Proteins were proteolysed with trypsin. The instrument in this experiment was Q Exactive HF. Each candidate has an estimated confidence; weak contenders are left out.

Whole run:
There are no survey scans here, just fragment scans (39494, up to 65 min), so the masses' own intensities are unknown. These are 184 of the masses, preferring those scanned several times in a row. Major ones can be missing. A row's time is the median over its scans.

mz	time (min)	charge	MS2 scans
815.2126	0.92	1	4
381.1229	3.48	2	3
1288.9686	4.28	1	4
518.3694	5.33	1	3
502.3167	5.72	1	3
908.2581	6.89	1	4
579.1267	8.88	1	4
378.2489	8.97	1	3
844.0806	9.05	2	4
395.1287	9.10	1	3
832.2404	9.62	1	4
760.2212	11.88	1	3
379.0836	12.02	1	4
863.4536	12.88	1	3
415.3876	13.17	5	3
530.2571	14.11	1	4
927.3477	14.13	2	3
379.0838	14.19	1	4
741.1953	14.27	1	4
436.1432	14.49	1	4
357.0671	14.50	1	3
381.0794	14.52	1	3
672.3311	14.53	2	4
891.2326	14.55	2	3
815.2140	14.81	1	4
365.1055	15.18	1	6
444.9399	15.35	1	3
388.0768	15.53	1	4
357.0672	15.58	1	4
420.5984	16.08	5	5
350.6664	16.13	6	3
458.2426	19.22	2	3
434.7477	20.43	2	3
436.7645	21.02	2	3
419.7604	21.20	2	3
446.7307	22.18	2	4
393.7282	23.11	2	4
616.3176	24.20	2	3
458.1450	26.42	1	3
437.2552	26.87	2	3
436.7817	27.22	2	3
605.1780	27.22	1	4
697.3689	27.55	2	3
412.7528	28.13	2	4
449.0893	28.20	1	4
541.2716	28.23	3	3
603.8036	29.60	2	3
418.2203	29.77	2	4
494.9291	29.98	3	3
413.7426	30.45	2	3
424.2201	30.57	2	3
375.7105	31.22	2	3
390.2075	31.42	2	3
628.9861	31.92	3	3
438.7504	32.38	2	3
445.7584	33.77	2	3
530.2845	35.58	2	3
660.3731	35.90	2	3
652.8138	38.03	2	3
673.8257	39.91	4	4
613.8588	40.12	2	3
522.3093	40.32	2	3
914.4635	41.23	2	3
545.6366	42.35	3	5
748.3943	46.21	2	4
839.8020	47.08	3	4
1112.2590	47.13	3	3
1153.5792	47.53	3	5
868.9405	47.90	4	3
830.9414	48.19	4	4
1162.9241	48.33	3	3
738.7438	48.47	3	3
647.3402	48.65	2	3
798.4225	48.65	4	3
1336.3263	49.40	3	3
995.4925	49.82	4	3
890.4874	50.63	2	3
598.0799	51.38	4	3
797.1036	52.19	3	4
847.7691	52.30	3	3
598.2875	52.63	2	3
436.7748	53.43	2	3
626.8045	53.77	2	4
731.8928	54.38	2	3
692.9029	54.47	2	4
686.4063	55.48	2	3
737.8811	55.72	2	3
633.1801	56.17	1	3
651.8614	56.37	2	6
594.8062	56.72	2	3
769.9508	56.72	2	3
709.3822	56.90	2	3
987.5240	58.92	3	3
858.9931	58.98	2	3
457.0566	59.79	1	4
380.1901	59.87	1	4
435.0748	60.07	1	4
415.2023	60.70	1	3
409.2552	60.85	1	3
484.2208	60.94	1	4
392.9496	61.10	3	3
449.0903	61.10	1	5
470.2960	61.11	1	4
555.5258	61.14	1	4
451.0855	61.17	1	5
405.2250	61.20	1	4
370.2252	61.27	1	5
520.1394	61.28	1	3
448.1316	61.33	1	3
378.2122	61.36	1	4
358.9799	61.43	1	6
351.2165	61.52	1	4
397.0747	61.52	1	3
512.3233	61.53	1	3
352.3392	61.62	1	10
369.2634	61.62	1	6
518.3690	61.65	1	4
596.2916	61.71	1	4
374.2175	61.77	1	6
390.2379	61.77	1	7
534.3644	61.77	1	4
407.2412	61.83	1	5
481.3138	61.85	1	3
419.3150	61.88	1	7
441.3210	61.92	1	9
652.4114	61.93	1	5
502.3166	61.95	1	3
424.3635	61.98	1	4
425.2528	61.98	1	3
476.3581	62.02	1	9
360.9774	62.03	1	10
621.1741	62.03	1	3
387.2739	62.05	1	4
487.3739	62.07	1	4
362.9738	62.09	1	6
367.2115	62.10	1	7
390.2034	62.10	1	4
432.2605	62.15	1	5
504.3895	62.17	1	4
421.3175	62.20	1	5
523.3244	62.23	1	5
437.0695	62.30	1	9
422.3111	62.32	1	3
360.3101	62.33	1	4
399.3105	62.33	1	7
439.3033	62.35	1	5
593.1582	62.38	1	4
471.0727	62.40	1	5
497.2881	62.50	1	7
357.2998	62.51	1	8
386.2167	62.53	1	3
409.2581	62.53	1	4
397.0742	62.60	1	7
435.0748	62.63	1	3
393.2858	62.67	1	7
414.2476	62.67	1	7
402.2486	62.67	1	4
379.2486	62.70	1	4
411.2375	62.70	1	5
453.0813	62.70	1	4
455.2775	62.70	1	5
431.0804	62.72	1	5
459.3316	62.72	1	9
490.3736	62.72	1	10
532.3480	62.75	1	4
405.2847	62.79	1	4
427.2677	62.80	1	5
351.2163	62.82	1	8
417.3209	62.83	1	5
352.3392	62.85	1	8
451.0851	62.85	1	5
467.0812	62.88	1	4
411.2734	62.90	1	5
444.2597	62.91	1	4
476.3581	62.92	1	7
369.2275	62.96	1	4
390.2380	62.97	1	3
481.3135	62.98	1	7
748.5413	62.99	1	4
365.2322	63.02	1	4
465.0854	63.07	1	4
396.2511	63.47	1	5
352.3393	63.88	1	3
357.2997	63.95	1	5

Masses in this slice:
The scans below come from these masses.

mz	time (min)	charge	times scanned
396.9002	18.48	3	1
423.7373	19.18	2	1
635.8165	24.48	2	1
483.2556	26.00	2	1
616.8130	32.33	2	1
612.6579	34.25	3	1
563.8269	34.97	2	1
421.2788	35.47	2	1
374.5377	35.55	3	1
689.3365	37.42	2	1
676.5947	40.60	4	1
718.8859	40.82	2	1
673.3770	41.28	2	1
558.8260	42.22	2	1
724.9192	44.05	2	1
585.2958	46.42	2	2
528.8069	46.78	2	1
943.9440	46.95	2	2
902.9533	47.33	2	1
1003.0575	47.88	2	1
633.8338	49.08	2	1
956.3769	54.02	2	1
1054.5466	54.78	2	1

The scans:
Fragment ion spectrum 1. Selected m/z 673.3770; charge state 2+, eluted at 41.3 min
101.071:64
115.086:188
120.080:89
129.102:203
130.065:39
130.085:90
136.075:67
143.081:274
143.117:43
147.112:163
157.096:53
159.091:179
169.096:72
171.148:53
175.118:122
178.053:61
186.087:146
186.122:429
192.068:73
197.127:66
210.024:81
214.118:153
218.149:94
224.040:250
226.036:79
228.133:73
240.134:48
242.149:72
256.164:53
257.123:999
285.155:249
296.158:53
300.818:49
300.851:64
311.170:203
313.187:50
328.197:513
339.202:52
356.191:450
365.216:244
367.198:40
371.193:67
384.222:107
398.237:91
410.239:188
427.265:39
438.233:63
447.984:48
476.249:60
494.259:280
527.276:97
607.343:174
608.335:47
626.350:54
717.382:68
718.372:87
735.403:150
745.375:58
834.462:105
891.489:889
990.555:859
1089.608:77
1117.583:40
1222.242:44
Best match: AANVVGVQIEFAK - 99%
Annotation: 101.071 [imm Q]; 115.086 [a2]; 120.080 [imm F]; 129.102 [y1-18]; 130.085 [y1-17]; 143.081 [b2]; 147.112 [y1]; 157.096 [int(VG)]; 186.087 [int(AN)]; 186.122 [int(NV-28)]; 214.118 [int(NV)]; 218.149 [y2]; 228.133 [int(VQ)]; 242.149 [int(QI)]; 256.164 [int(VVG)]; 257.123 [b3]; 285.155 [int(ANV)]; 313.187 [int(NVV)]; 328.197 [a4]; 356.191 [b4]; 365.216 [y3]; 371.193 [int(QIE)]; 384.222 [int(ANVV)]; 398.237 [int(GVQI)]; 438.233 [b5-17]; 476.249 [y4-18]; 494.259 [y4]; 607.343 [y5]; 717.382 [y6-18]; 718.372 [y6-17]; 735.403 [y6]; 834.462 [y7]; 891.489 [y8]; 990.555 [y9]

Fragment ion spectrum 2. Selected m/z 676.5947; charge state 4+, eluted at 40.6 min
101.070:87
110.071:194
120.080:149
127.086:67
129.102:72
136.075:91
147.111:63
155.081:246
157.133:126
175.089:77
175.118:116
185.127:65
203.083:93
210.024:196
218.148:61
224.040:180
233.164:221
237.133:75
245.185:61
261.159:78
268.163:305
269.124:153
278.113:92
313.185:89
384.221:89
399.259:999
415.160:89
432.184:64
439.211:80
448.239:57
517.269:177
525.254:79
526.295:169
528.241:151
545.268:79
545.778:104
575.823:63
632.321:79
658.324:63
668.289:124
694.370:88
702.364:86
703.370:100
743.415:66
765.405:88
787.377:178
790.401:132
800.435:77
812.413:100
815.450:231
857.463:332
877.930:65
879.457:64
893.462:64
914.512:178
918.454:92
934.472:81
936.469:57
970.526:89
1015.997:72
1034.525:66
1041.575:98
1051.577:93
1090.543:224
Best match: PGNPIGHYITDRDHIVQSAEQSLR - 90%
Annotation: 101.070 [imm Q]; 110.071 [imm H]; 127.086 [a2]; 136.075 [imm Y]; 155.081 [b2]; 175.118 [y1]; 268.163 [int(PIG)]; 269.124 [b3]; 525.254 [b14(3+)]; 703.370 [y6]; 787.377 [b14(2+)]; 790.401 [y7]; 812.413 [y21(3+)]; 877.930 [y15(2+)]; 893.462 [b16(2+)]; 918.454 [y8]; 934.472 [y16(2+)]; 1015.997 [y17(2+)]

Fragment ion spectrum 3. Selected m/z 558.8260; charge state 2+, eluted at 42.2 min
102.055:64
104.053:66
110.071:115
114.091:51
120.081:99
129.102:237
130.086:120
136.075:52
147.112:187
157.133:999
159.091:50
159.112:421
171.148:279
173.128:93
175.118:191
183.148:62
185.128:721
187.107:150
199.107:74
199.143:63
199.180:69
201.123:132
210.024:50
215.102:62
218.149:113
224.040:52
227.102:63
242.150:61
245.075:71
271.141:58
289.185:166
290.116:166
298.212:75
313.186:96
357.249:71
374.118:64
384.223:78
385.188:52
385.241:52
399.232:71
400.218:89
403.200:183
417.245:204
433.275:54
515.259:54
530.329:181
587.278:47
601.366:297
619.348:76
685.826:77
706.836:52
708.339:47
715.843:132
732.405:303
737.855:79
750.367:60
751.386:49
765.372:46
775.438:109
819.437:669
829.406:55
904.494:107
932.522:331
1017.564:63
Best match: ALLSMAIQAAK - 99%
Annotation: 104.053 [imm M]; 129.102 [y1-18]; 130.086 [y1-17]; 147.112 [y1]; 157.133 [a2]; 185.128 [b2]; 201.123 [y2-17]; 218.149 [y2]; 242.150 [int(IQ)]; 271.141 [int(QAA)]; 289.185 [y3]; 290.116 [int(SMA)]; 298.212 [b3]; 313.186 [int(AIQ)]; 357.249 [a4]; 384.223 [int(AIQA)]; 385.241 [b4]; 399.232 [y4-18]; 400.218 [y4-17]; 403.200 [int(LSMA)]; 417.245 [y4]; 530.329 [y5]; 601.366 [y6]; 732.405 [y7]; 819.437 [y8]; 932.522 [y9]

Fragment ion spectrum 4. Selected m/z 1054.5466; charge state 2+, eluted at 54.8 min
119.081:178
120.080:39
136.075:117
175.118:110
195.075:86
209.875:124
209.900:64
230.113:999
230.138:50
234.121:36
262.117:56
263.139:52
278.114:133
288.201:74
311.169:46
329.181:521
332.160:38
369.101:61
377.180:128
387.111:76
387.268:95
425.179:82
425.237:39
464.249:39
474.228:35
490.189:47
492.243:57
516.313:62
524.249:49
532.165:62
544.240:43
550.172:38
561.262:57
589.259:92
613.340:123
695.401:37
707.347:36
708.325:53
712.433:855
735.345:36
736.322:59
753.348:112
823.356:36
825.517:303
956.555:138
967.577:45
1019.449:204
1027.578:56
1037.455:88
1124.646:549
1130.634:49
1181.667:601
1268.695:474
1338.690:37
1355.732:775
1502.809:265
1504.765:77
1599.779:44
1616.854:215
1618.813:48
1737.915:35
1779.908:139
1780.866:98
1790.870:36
Best match: TQVYNFSSGPAMLPVEVLR - 99%
Annotation: 120.080 [imm F]; 136.075 [imm Y]; 175.118 [y1]; 230.113 [b2]; 234.121 [int(NF-28)]; 262.117 [int(NF)]; 263.139 [int(VY)]; 278.114 [int(YN)]; 288.201 [y2]; 311.169 [b3-18]; 329.181 [b3]; 377.180 [int(VYN)]; 387.268 [y3]; 425.179 [int(YNF)]; 425.237 [int(PVEV)]; 464.249 [a4]; 474.228 [b4-18]; 492.243 [b4]; 516.313 [y4]; 524.249 [int(VYNF)]; 589.259 [b5-17]; 695.401 [y6-17]; 712.433 [y6]; 735.345 [b6-18]; 736.322 [b6-17]; 753.348 [b6]; 823.356 [b7-17]; 825.517 [y7]; 956.555 [y8]; 1124.646 [y10]; 1181.667 [y11]; 1268.695 [y12]; 1338.690 [y13-17]; 1355.732 [y13]; 1502.809 [y14]; 1616.854 [y15]; 1779.908 [y16]

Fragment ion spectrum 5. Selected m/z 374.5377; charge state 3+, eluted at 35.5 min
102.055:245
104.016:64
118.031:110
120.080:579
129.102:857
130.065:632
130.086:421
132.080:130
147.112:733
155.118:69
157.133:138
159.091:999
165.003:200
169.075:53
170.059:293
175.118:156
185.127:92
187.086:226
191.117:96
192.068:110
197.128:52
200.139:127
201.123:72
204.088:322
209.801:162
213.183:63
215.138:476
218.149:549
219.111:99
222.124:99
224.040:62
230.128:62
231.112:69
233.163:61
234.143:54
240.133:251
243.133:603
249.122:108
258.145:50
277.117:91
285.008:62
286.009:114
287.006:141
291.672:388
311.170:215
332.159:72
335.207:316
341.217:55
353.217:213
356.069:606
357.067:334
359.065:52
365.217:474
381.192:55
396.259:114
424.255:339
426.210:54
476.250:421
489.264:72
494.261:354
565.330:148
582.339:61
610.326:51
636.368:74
Best match: EKLAWEFAK - 99%
Annotation: 102.055 [a1]; 120.080 [imm F]; 129.102 [y1-18]; 130.086 [y1-17]; 147.112 [y1]; 157.133 [int(LA-28)]; 159.091 [imm W]; 185.127 [int(LA)]; 191.117 [int(FA-28)]; 200.139 [y2-18]; 201.123 [y2-17]; 218.149 [y2]; 219.111 [int(FA)]; 240.133 [b2-18]; 249.122 [int(EF-28)]; 258.145 [b2]; 277.117 [int(EF)]; 332.159 [y5-17(2+)]; 353.217 [b3-18]; 365.217 [y3]; 424.255 [b4-18]; 476.250 [y4-18]; 494.261 [y4]

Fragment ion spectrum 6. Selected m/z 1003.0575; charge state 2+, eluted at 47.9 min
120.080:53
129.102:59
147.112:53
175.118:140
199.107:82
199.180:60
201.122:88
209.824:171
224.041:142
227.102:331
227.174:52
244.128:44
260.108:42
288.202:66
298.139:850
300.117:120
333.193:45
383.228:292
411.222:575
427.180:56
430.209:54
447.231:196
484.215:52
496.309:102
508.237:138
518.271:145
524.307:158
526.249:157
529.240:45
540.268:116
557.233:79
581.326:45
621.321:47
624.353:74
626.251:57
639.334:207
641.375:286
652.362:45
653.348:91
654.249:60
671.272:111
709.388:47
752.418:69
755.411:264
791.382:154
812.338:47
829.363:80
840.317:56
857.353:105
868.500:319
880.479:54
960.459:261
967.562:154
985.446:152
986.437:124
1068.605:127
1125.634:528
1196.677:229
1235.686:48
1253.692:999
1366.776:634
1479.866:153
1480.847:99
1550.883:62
Best match: EVPEAIIGAGTVINPQQLR - 99%
Annotation: 175.118 [y1]; 199.107 [int(PE-28)]; 199.180 [int(II-28)]; 201.122 [a2]; 227.102 [int(PE)]; 227.174 [int(II)]; 288.202 [y2]; 298.139 [int(PEA)]; 411.222 [int(PEAI)]; 508.237 [b5-18]; 524.307 [int(PEAII)]; 526.249 [b5]; 581.326 [int(PEAIIG)]; 621.321 [b6-18]; 624.353 [y5-17]; 639.334 [b6]; 641.375 [y5]; 752.418 [b7]; 755.411 [y6]; 868.500 [y7]; 880.479 [b9]; 967.562 [y8]; 1068.605 [y9]; 1125.634 [y10]; 1196.677 [y11]; 1235.686 [y12-18]; 1253.692 [y12]; 1366.776 [y13]; 1479.866 [y14]; 1550.883 [y15]

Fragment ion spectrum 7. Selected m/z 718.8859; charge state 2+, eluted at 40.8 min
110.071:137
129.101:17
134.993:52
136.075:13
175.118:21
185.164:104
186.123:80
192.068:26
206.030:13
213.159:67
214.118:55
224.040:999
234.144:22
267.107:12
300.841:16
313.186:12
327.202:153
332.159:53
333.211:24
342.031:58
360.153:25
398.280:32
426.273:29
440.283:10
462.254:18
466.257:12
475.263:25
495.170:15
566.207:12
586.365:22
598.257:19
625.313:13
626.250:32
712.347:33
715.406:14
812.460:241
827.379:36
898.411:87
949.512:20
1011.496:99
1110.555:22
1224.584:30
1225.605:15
Best match: LVNVLADSYEVSK - 99%
Annotation: 129.101 [y1-18]; 136.075 [imm Y]; 185.164 [a2]; 213.159 [b2]; 234.144 [y2]; 313.186 [int(VNV)]; 327.202 [b3]; 333.211 [y3]; 426.273 [b4]; 462.254 [y4]; 495.170 [int(DSYE)]; 625.313 [y5]; 712.347 [y6]; 827.379 [y7]; 898.411 [y8]; 1011.496 [y9]; 1110.555 [y10]

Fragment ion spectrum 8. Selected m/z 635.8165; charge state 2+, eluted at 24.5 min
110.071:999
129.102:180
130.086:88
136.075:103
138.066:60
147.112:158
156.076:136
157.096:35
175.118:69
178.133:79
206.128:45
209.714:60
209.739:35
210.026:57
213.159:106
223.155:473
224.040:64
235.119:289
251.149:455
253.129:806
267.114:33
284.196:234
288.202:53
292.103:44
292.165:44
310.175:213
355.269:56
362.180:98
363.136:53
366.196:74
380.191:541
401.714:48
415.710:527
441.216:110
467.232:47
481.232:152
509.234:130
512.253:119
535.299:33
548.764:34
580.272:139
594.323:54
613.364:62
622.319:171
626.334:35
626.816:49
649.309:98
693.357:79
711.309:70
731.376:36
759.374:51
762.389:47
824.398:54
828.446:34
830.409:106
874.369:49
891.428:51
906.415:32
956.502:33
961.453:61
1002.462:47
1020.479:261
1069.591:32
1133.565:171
Best match: HLEELHAMYK - 99%
Annotation: 110.071 [imm H]; 129.102 [y1-18]; 130.086 [y1-17]; 136.075 [imm Y]; 147.112 [y1]; 223.155 [a2]; 251.149 [b2]; 292.165 [y2-18]; 310.175 [y2]; 362.180 [b3-18]; 380.191 [b3]; 415.710 [b7(2+)]; 441.216 [y3]; 481.232 [b8(2+)]; 509.234 [b4]; 512.253 [y4]; 594.323 [a5]; 622.319 [b5]; 626.816 [precursor-18(2+)]; 649.309 [y5]; 731.376 [a6]; 759.374 [b6]; 762.389 [y6]; 830.409 [b7]; 891.428 [y7]; 961.453 [b8]; 1002.462 [y8-18]; 1020.479 [y8]; 1133.565 [y9]

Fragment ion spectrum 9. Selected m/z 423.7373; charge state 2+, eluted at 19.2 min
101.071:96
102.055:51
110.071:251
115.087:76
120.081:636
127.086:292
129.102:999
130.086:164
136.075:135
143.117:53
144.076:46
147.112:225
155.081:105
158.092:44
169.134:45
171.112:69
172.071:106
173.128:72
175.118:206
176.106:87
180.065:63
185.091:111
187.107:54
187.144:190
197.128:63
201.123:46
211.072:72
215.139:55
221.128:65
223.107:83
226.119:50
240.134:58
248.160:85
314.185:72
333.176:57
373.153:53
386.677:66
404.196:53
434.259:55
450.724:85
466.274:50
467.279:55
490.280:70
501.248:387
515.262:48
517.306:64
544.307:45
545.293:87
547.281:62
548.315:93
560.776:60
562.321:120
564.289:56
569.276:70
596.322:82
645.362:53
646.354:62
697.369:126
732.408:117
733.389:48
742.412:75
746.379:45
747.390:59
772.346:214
Best match: NGIQSVTK - 90%
Annotation: 101.071 [imm Q]; 129.102 [y1-18]; 130.086 [y1-17]; 144.076 [a2]; 147.112 [y1]; 172.071 [b2]; 248.160 [y2]; 434.259 [y4]; 544.307 [y5-18]; 545.293 [y5-17]; 562.321 [y5]

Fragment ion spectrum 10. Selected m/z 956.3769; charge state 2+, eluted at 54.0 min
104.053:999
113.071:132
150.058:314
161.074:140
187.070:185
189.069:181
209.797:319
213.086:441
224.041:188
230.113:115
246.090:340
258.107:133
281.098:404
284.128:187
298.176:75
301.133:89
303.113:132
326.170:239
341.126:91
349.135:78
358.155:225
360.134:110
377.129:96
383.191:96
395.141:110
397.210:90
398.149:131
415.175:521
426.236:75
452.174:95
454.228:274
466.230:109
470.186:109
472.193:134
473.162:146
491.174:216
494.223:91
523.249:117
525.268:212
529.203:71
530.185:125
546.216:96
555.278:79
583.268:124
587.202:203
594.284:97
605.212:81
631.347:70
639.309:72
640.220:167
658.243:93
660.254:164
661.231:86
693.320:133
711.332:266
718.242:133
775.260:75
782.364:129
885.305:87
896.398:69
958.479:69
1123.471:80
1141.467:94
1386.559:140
Best match: ADAPDLGAAGGMGGMGGMGGMM - 99%
Annotation: 104.053 [imm M]; 150.058 [y1]; 187.070 [b2]; 230.113 [a3]; 246.090 [int(GGM)]; 258.107 [b3]; 281.098 [y2]; 303.113 [int(GGMG)]; 326.170 [int(PDL)]; 377.129 [y4-18]; 383.191 [int(PDLG)]; 395.141 [y4]; 452.174 [b5-18]; 454.228 [int(PDLGA)]; 470.186 [b5]; 525.268 [int(PDLGAA)]; 555.278 [a6]; 583.268 [b6]; 640.220 [y7]; 693.320 [b8-18]; 711.332 [b8]; 782.364 [b9]; 885.305 [y10]; 896.398 [b11]; 1123.471 [b14-18]; 1386.559 [b17]

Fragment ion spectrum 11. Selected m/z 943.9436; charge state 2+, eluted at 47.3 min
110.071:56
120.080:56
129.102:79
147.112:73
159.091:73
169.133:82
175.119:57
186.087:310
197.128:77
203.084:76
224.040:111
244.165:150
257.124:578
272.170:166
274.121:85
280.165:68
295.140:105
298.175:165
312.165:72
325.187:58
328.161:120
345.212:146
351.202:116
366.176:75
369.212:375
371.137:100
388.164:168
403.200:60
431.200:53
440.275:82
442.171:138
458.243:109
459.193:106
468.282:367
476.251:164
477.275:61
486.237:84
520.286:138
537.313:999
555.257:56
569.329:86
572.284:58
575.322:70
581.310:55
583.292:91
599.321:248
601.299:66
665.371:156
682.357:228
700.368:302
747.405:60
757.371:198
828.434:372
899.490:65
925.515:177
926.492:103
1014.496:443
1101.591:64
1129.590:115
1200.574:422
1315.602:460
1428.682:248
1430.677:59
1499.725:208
Best match: ANAMALDWADYQPPAPR - 99%
Annotation: 159.091 [imm W]; 175.119 [y1]; 186.087 [b2]; 203.084 [int(AM)]; 257.124 [b3]; 272.170 [y2]; 274.121 [int(AMA)]; 371.137 [b4-17]; 388.164 [b4]; 442.171 [b5-17]; 520.286 [y5-17]; 537.313 [y5]; 555.257 [b6-17]; 572.284 [b6]; 665.371 [y6]; 828.434 [y7]; 1014.496 [y9]; 1200.574 [y10]; 1315.602 [y11]; 1428.682 [y12]; 1499.725 [y13]

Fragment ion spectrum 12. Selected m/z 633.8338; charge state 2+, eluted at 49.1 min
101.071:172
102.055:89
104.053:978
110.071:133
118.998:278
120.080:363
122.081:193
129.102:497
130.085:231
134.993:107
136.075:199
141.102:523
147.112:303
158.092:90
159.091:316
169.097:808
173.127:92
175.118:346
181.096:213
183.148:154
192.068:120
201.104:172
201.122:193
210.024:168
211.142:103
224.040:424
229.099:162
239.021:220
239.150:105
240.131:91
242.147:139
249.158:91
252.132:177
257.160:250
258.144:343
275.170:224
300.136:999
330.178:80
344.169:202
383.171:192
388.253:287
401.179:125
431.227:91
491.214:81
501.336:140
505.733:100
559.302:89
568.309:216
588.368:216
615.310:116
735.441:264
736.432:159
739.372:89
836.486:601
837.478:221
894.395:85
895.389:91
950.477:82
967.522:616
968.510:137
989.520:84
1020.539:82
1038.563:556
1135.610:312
Best match: MPAMTFSLLQK - 99%
Annotation: 101.071 [imm Q]; 104.053 [imm M]; 120.080 [imm F]; 129.102 [y1-18]; 130.085 [y1-17]; 141.102 [int(PA-28)]; 147.112 [y1]; 169.097 [int(PA)]; 173.127 [int(SL-28)]; 201.104 [a2]; 201.122 [int(SL)]; 229.099 [b2]; 242.147 [int(LQ)]; 257.160 [y2-18]; 258.144 [y2-17]; 275.170 [y2]; 300.136 [b3]; 388.253 [y3]; 501.336 [y4]; 559.302 [y10-18(2+)]; 568.309 [y10(2+)]; 588.368 [y5]; 735.441 [y6]; 836.486 [y7]; 967.522 [y8]; 1038.563 [y9]; 1135.610 [y10]

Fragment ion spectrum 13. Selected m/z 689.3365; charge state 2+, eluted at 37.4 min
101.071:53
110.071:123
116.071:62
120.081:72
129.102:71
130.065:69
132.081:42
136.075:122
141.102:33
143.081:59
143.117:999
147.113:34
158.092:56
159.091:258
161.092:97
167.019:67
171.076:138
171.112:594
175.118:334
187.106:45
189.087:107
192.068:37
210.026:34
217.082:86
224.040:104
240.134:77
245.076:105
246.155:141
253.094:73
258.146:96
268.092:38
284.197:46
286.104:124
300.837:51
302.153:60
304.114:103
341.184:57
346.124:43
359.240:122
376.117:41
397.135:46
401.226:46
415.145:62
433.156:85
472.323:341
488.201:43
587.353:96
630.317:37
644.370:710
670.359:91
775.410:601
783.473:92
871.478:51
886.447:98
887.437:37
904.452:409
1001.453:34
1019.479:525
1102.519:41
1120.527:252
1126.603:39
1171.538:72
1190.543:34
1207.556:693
Best match: AVSTDEMGDIIAR - 99%
Annotation: 143.117 [a2]; 158.092 [y1-17]; 161.092 [int(ST-28)]; 171.076 [int(ST-18)]; 171.112 [b2]; 175.118 [y1]; 187.106 [int(VS)]; 189.087 [int(ST)]; 217.082 [int(TD)]; 240.134 [b3-18]; 245.076 [int(DE)]; 246.155 [y2]; 258.146 [b3]; 286.104 [int(STD-18)]; 304.114 [int(STD)]; 341.184 [b4-18]; 346.124 [int(TDE)]; 359.240 [y3]; 376.117 [int(DEM)]; 433.156 [int(STDE)]; 472.323 [y4]; 587.353 [y5]; 644.370 [y6]; 775.410 [y7]; 886.447 [y8-18]; 904.452 [y8]; 1019.479 [y9]; 1102.519 [y10-18]; 1120.527 [y10]; 1207.556 [y11]

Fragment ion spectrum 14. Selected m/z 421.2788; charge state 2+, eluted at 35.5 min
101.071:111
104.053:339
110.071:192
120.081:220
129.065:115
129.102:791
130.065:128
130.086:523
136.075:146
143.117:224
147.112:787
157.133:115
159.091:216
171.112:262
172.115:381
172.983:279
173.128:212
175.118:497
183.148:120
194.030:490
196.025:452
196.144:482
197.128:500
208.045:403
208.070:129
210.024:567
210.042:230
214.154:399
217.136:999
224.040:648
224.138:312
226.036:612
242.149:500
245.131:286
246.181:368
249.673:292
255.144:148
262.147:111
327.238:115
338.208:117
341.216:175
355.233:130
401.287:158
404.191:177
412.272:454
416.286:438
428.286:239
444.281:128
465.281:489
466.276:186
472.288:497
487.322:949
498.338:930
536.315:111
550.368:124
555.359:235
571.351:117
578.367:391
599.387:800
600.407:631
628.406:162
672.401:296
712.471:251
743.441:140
Best match: QLIAGLVK - 95%
Annotation: 101.071 [a1]; 129.102 [y1-18]; 130.086 [y1-17]; 147.112 [y1]; 214.154 [a2]; 224.138 [b2-18]; 242.149 [b2]; 246.181 [y2]; 327.238 [a3]; 338.208 [b3-17]; 341.216 [int(AGLV)]; 355.233 [b3]; 412.272 [precursor-18(2+)]; 416.286 [y4]; 465.281 [b5-18]; 487.322 [y5]; 578.367 [b6-18]; 600.407 [y6]
Probable co-eluting peptide: MLTPIIR, charge 2, m/z 422.26; its peaks: 175.118 [y1]; 245.131 [b2]; 401.287 [y3]; 498.338 [y4]; 599.387 [y5]; 712.471 [y6]

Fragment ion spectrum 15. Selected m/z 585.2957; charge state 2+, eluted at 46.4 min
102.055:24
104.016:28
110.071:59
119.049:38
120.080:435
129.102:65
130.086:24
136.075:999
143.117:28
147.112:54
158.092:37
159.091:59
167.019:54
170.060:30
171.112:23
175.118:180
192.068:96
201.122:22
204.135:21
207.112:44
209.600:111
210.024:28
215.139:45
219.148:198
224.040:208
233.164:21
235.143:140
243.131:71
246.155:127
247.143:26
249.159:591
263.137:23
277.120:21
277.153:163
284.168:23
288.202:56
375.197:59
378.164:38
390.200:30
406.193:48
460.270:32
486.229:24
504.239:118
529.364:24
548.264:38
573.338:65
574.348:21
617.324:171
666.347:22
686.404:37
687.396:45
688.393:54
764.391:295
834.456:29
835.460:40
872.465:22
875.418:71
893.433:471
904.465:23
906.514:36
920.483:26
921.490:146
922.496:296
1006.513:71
Best match: YLEFLEEAR - 99%
Annotation: 102.055 [imm E]; 120.080 [imm F]; 136.075 [imm Y]; 158.092 [y1-17]; 175.118 [y1]; 215.139 [int(LE-28)]; 243.131 [int(LE)]; 246.155 [y2]; 249.159 [a2]; 277.153 [b2]; 375.197 [y3]; 390.200 [int(LEF)]; 406.193 [b3]; 486.229 [y4-18]; 504.239 [y4]; 617.324 [y5]; 666.347 [b5]; 764.391 [y6]; 875.418 [y7-18]; 893.433 [y7]; 1006.513 [y8]

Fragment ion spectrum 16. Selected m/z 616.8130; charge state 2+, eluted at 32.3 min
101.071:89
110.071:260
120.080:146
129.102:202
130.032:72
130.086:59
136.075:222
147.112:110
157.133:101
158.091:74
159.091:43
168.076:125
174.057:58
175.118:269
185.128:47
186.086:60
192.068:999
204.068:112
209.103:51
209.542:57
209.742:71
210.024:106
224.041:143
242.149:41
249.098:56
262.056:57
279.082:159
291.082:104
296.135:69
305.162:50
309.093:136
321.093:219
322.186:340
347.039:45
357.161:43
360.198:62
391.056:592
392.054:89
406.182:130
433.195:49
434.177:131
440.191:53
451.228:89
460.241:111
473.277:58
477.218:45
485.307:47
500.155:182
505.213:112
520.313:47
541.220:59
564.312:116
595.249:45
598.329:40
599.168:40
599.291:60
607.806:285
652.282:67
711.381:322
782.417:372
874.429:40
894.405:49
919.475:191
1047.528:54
Best match: QGQHAFIEFR - 99%
Annotation: 101.071 [a1]; 110.071 [imm H]; 120.080 [imm F]; 158.091 [a2]; 168.076 [b2-18]; 175.118 [y1]; 186.086 [b2]; 209.103 [int(HA)]; 296.135 [b3-18]; 305.162 [y2-17]; 322.186 [y2]; 433.195 [b4-18]; 434.177 [b4-17]; 451.228 [y3]; 460.241 [y7(2+)]; 505.213 [b5-17]; 564.312 [y4]; 607.806 [precursor-18(2+)]; 652.282 [b6-17]; 711.381 [y5]; 782.417 [y6]; 894.405 [b8-17]; 919.475 [y7]; 1047.528 [y8]

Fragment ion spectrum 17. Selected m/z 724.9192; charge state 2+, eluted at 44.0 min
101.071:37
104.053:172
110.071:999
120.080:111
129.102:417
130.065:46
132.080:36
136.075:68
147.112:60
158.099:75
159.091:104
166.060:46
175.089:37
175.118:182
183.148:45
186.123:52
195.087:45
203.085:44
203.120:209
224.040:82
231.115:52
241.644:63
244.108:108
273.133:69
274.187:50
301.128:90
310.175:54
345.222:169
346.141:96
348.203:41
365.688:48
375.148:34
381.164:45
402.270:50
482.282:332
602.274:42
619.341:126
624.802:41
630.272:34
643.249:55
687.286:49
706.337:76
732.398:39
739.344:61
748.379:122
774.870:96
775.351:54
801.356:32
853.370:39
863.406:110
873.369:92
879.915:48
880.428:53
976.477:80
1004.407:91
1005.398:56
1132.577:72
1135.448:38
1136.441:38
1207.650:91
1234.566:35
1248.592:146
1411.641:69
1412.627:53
Best match: LKSETFILDLAAK - 90%
Annotation: 120.080 [imm F]; 129.102 [y1-18]; 147.112 [y1]; 402.270 [y4]; 1207.650 [y11]
Probable co-eluting peptide: MVDFHGWMMPLHYGSQIDEHHAVR, charge 4, m/z 724.08; its peaks: 175.118 [y1]; 231.115 [b2]; 274.187 [y2]; 345.222 [y3]; 346.141 [b3]; 482.282 [y4]; 619.341 [y5]; 630.272 [b5]; 863.406 [y7]; 873.369 [b7]; 1004.407 [b8]; 1135.448 [b9]

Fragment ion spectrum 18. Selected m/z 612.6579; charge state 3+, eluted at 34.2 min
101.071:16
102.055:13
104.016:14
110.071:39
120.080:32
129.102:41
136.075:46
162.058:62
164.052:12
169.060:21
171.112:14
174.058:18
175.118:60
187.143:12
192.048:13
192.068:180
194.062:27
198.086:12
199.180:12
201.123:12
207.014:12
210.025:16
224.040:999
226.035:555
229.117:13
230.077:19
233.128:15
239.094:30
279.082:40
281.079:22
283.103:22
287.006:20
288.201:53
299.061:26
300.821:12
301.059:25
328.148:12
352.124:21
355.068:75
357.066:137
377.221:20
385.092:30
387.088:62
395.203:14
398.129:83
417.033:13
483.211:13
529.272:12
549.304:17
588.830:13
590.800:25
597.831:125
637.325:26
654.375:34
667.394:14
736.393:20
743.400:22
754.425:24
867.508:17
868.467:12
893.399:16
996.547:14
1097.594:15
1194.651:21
Best match: EGGGDILPTELSHINKR - 99%
Annotation: 102.055 [a1]; 110.071 [imm H]; 169.060 [b2-18]; 175.118 [y1]; 283.103 [b4-18]; 398.129 [b5-18]; 549.304 [y9(2+)]; 588.830 [y10-18(2+)]; 597.831 [y10(2+)]; 654.375 [y11(2+)]; 667.394 [y5]; 754.425 [y6]; 867.508 [y7]; 996.547 [y8]; 1097.594 [y9]; 1194.651 [y10]

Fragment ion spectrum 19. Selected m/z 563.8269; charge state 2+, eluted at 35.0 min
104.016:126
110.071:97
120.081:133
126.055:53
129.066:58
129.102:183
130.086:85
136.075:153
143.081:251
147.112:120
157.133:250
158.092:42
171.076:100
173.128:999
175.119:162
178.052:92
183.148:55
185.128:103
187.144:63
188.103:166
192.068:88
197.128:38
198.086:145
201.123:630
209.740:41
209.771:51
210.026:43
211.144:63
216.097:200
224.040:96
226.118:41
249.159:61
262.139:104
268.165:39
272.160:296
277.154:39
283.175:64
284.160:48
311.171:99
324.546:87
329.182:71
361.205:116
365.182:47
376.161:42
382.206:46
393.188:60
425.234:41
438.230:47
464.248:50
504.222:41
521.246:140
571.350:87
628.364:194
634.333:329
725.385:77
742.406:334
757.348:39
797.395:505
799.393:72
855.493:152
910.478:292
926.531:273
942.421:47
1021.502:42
Best match: SLALNGPIVDK - 99%
Annotation: 129.102 [y1-18]; 130.086 [y1-17]; 147.112 [y1]; 173.128 [a2]; 201.123 [b2]; 262.139 [y2]; 268.165 [int(GPI)]; 272.160 [b3]; 361.205 [y3]; 382.206 [int(LNGP)]; 571.350 [y5]; 628.364 [y6]; 725.385 [y7-17]; 742.406 [y7]; 855.493 [y8]; 926.531 [y9]

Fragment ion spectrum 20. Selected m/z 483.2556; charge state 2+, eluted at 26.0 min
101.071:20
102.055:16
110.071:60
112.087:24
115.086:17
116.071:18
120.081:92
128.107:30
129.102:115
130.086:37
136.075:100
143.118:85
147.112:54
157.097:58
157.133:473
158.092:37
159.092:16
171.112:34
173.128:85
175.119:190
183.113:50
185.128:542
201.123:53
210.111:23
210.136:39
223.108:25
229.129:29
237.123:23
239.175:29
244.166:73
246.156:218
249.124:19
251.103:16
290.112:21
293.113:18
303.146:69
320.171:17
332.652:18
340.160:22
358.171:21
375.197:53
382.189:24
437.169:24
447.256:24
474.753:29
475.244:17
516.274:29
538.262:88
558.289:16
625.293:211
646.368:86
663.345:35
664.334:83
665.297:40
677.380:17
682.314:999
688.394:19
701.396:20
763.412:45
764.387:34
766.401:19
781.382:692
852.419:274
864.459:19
Best match: LAVGSYEAR - 99%
Annotation: 102.055 [imm E]; 112.087 [imm R-17]; 129.102 [int(VG-28)]; 136.075 [imm Y]; 143.118 [int(AV-28)]; 157.097 [int(VG)]; 157.133 [a2]; 158.092 [y1-17]; 171.112 [int(AV)]; 175.119 [y1]; 185.128 [b2]; 223.108 [int(SY-28)]; 229.129 [y2-17]; 246.156 [y2]; 251.103 [int(SY)]; 293.113 [int(YE)]; 332.652 [y6-18(2+)]; 358.171 [y3-17]; 375.197 [y3]; 382.189 [y7-18(2+)]; 437.169 [int(GSYE)]; 538.262 [y4]; 625.293 [y5]; 682.314 [y6]; 781.382 [y7]; 852.419 [y8]

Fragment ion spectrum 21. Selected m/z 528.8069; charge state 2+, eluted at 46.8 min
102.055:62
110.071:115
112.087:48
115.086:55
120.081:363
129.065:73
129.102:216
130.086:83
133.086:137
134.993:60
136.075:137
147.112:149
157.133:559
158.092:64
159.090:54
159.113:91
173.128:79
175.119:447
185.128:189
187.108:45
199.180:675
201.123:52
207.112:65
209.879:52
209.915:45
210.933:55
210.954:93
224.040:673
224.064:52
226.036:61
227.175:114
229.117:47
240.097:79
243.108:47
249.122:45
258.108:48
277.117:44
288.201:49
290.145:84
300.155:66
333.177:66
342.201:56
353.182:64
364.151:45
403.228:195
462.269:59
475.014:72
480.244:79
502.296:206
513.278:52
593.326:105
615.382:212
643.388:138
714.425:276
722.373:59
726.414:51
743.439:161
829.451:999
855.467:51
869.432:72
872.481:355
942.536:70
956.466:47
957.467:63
Best match: AIEQLVLDR - 99%
Annotation: 102.055 [imm E]; 112.087 [imm R-17]; 157.133 [a2]; 158.092 [y1-17]; 175.119 [y1]; 185.128 [b2]; 290.145 [y2]; 403.228 [y3]; 502.296 [y4]; 615.382 [y5]; 726.414 [y6-17]; 743.439 [y6]; 872.481 [y7]
Probable co-eluting peptide: LIDAINQLR, charge 2, m/z 528.31; its peaks: 227.175 [b2]; 288.201 [y2]; 342.201 [b3]; 643.388 [y5]; 714.425 [y6]; 829.451 [y7]; 942.536 [y8]

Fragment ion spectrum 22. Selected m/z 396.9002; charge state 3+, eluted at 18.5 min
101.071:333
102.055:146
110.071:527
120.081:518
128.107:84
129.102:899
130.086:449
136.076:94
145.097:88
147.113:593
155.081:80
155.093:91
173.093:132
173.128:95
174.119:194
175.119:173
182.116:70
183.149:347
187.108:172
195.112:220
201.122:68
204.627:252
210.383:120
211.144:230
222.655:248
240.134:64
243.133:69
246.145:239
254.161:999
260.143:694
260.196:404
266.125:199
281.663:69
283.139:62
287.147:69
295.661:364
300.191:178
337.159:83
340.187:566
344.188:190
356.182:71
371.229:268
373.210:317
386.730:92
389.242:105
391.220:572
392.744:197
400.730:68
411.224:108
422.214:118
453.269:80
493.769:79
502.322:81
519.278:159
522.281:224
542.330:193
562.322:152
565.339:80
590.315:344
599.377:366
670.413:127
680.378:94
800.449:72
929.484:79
Best match: RPHQAPIEIK - 99%
Annotation: 101.071 [imm Q]; 102.055 [imm E]; 110.071 [imm H]; 129.102 [y1-18]; 130.086 [y1-17]; 147.113 [y1]; 183.149 [int(PI-28)]; 187.108 [b3-18(2+)]; 211.144 [int(PI)]; 243.133 [int(IE)]; 254.161 [b2]; 260.143 [b4(2+)]; 260.196 [y2]; 266.125 [int(HQ)]; 287.147 [b5-17(2+)]; 295.661 [b5(2+)]; 300.191 [y5(2+)]; 337.159 [int(HQA)]; 340.187 [int(PIE)]; 344.188 [b6(2+)]; 371.229 [y3-18]; 373.210 [b3-18]; 389.242 [y3]; 391.220 [b3]; 400.730 [b7(2+)]; 411.224 [int(APIE)]; 453.269 [int(PIEI)]; 502.322 [y4]; 519.278 [b4]; 562.322 [a5]; 590.315 [b5]; 599.377 [y5]; 670.413 [y6]; 800.449 [b7]

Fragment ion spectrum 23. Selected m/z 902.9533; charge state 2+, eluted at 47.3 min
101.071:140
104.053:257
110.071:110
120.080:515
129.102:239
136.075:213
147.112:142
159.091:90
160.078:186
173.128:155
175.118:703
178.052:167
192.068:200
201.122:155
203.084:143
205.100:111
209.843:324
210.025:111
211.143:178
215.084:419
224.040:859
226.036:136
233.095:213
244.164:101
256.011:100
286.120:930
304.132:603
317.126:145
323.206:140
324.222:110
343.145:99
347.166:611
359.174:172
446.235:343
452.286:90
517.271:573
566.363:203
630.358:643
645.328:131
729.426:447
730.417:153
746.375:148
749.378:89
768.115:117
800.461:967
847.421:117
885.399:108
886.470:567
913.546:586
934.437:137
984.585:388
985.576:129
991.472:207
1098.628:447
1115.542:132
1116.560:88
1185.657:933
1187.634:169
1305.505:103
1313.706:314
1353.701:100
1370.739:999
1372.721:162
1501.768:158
Best match: MTAMGQSNALAVLAVGDR - 99%
Annotation: 101.071 [imm Q]; 104.053 [imm M]; 175.118 [y1]; 203.084 [int(AM)]; 205.100 [a2]; 215.084 [b2-18]; 233.095 [b2]; 286.120 [b3-18]; 304.132 [b3]; 317.126 [int(MGQ)]; 347.166 [y3]; 446.235 [y4]; 517.271 [y5]; 630.358 [y6]; 729.426 [y7]; 800.461 [y8]; 913.546 [y9]; 984.585 [y10]; 1098.628 [y11]; 1185.657 [y12]; 1313.706 [y13]; 1353.701 [y14-17]; 1370.739 [y14]; 1501.768 [y15]

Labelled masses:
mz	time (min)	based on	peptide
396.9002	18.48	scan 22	RPHQAPIEIK
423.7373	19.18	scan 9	NGIQSVTK
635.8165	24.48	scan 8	HLEELHAMYK
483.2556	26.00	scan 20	LAVGSYEAR
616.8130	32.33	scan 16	QGQHAFIEFR
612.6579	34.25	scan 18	EGGGDILPTELSHINKR
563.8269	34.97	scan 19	SLALNGPIVDK
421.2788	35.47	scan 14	QLIAGLVK
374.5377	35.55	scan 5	EKLAWEFAK
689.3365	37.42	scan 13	AVSTDEMGDIIAR
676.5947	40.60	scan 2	PGNPIGHYITDRDHIVQSAEQSLR
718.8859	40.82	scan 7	LVNVLADSYEVSK
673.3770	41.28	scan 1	AANVVGVQIEFAK
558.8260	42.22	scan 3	ALLSMAIQAAK
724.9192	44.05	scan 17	LKSETFILDLAAK
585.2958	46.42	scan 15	YLEFLEEAR
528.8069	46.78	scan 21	AIEQLVLDR
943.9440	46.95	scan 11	ANAMALDWADYQPPAPR
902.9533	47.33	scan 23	MTAMGQSNALAVLAVGDR
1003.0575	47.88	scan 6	EVPEAIIGAGTVINPQQLR
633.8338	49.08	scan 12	MPAMTFSLLQK
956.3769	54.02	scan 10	ADAPDLGAAGGMGGMGGMGGMM
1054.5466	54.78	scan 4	TQVYNFSSGPAMLPVEVLR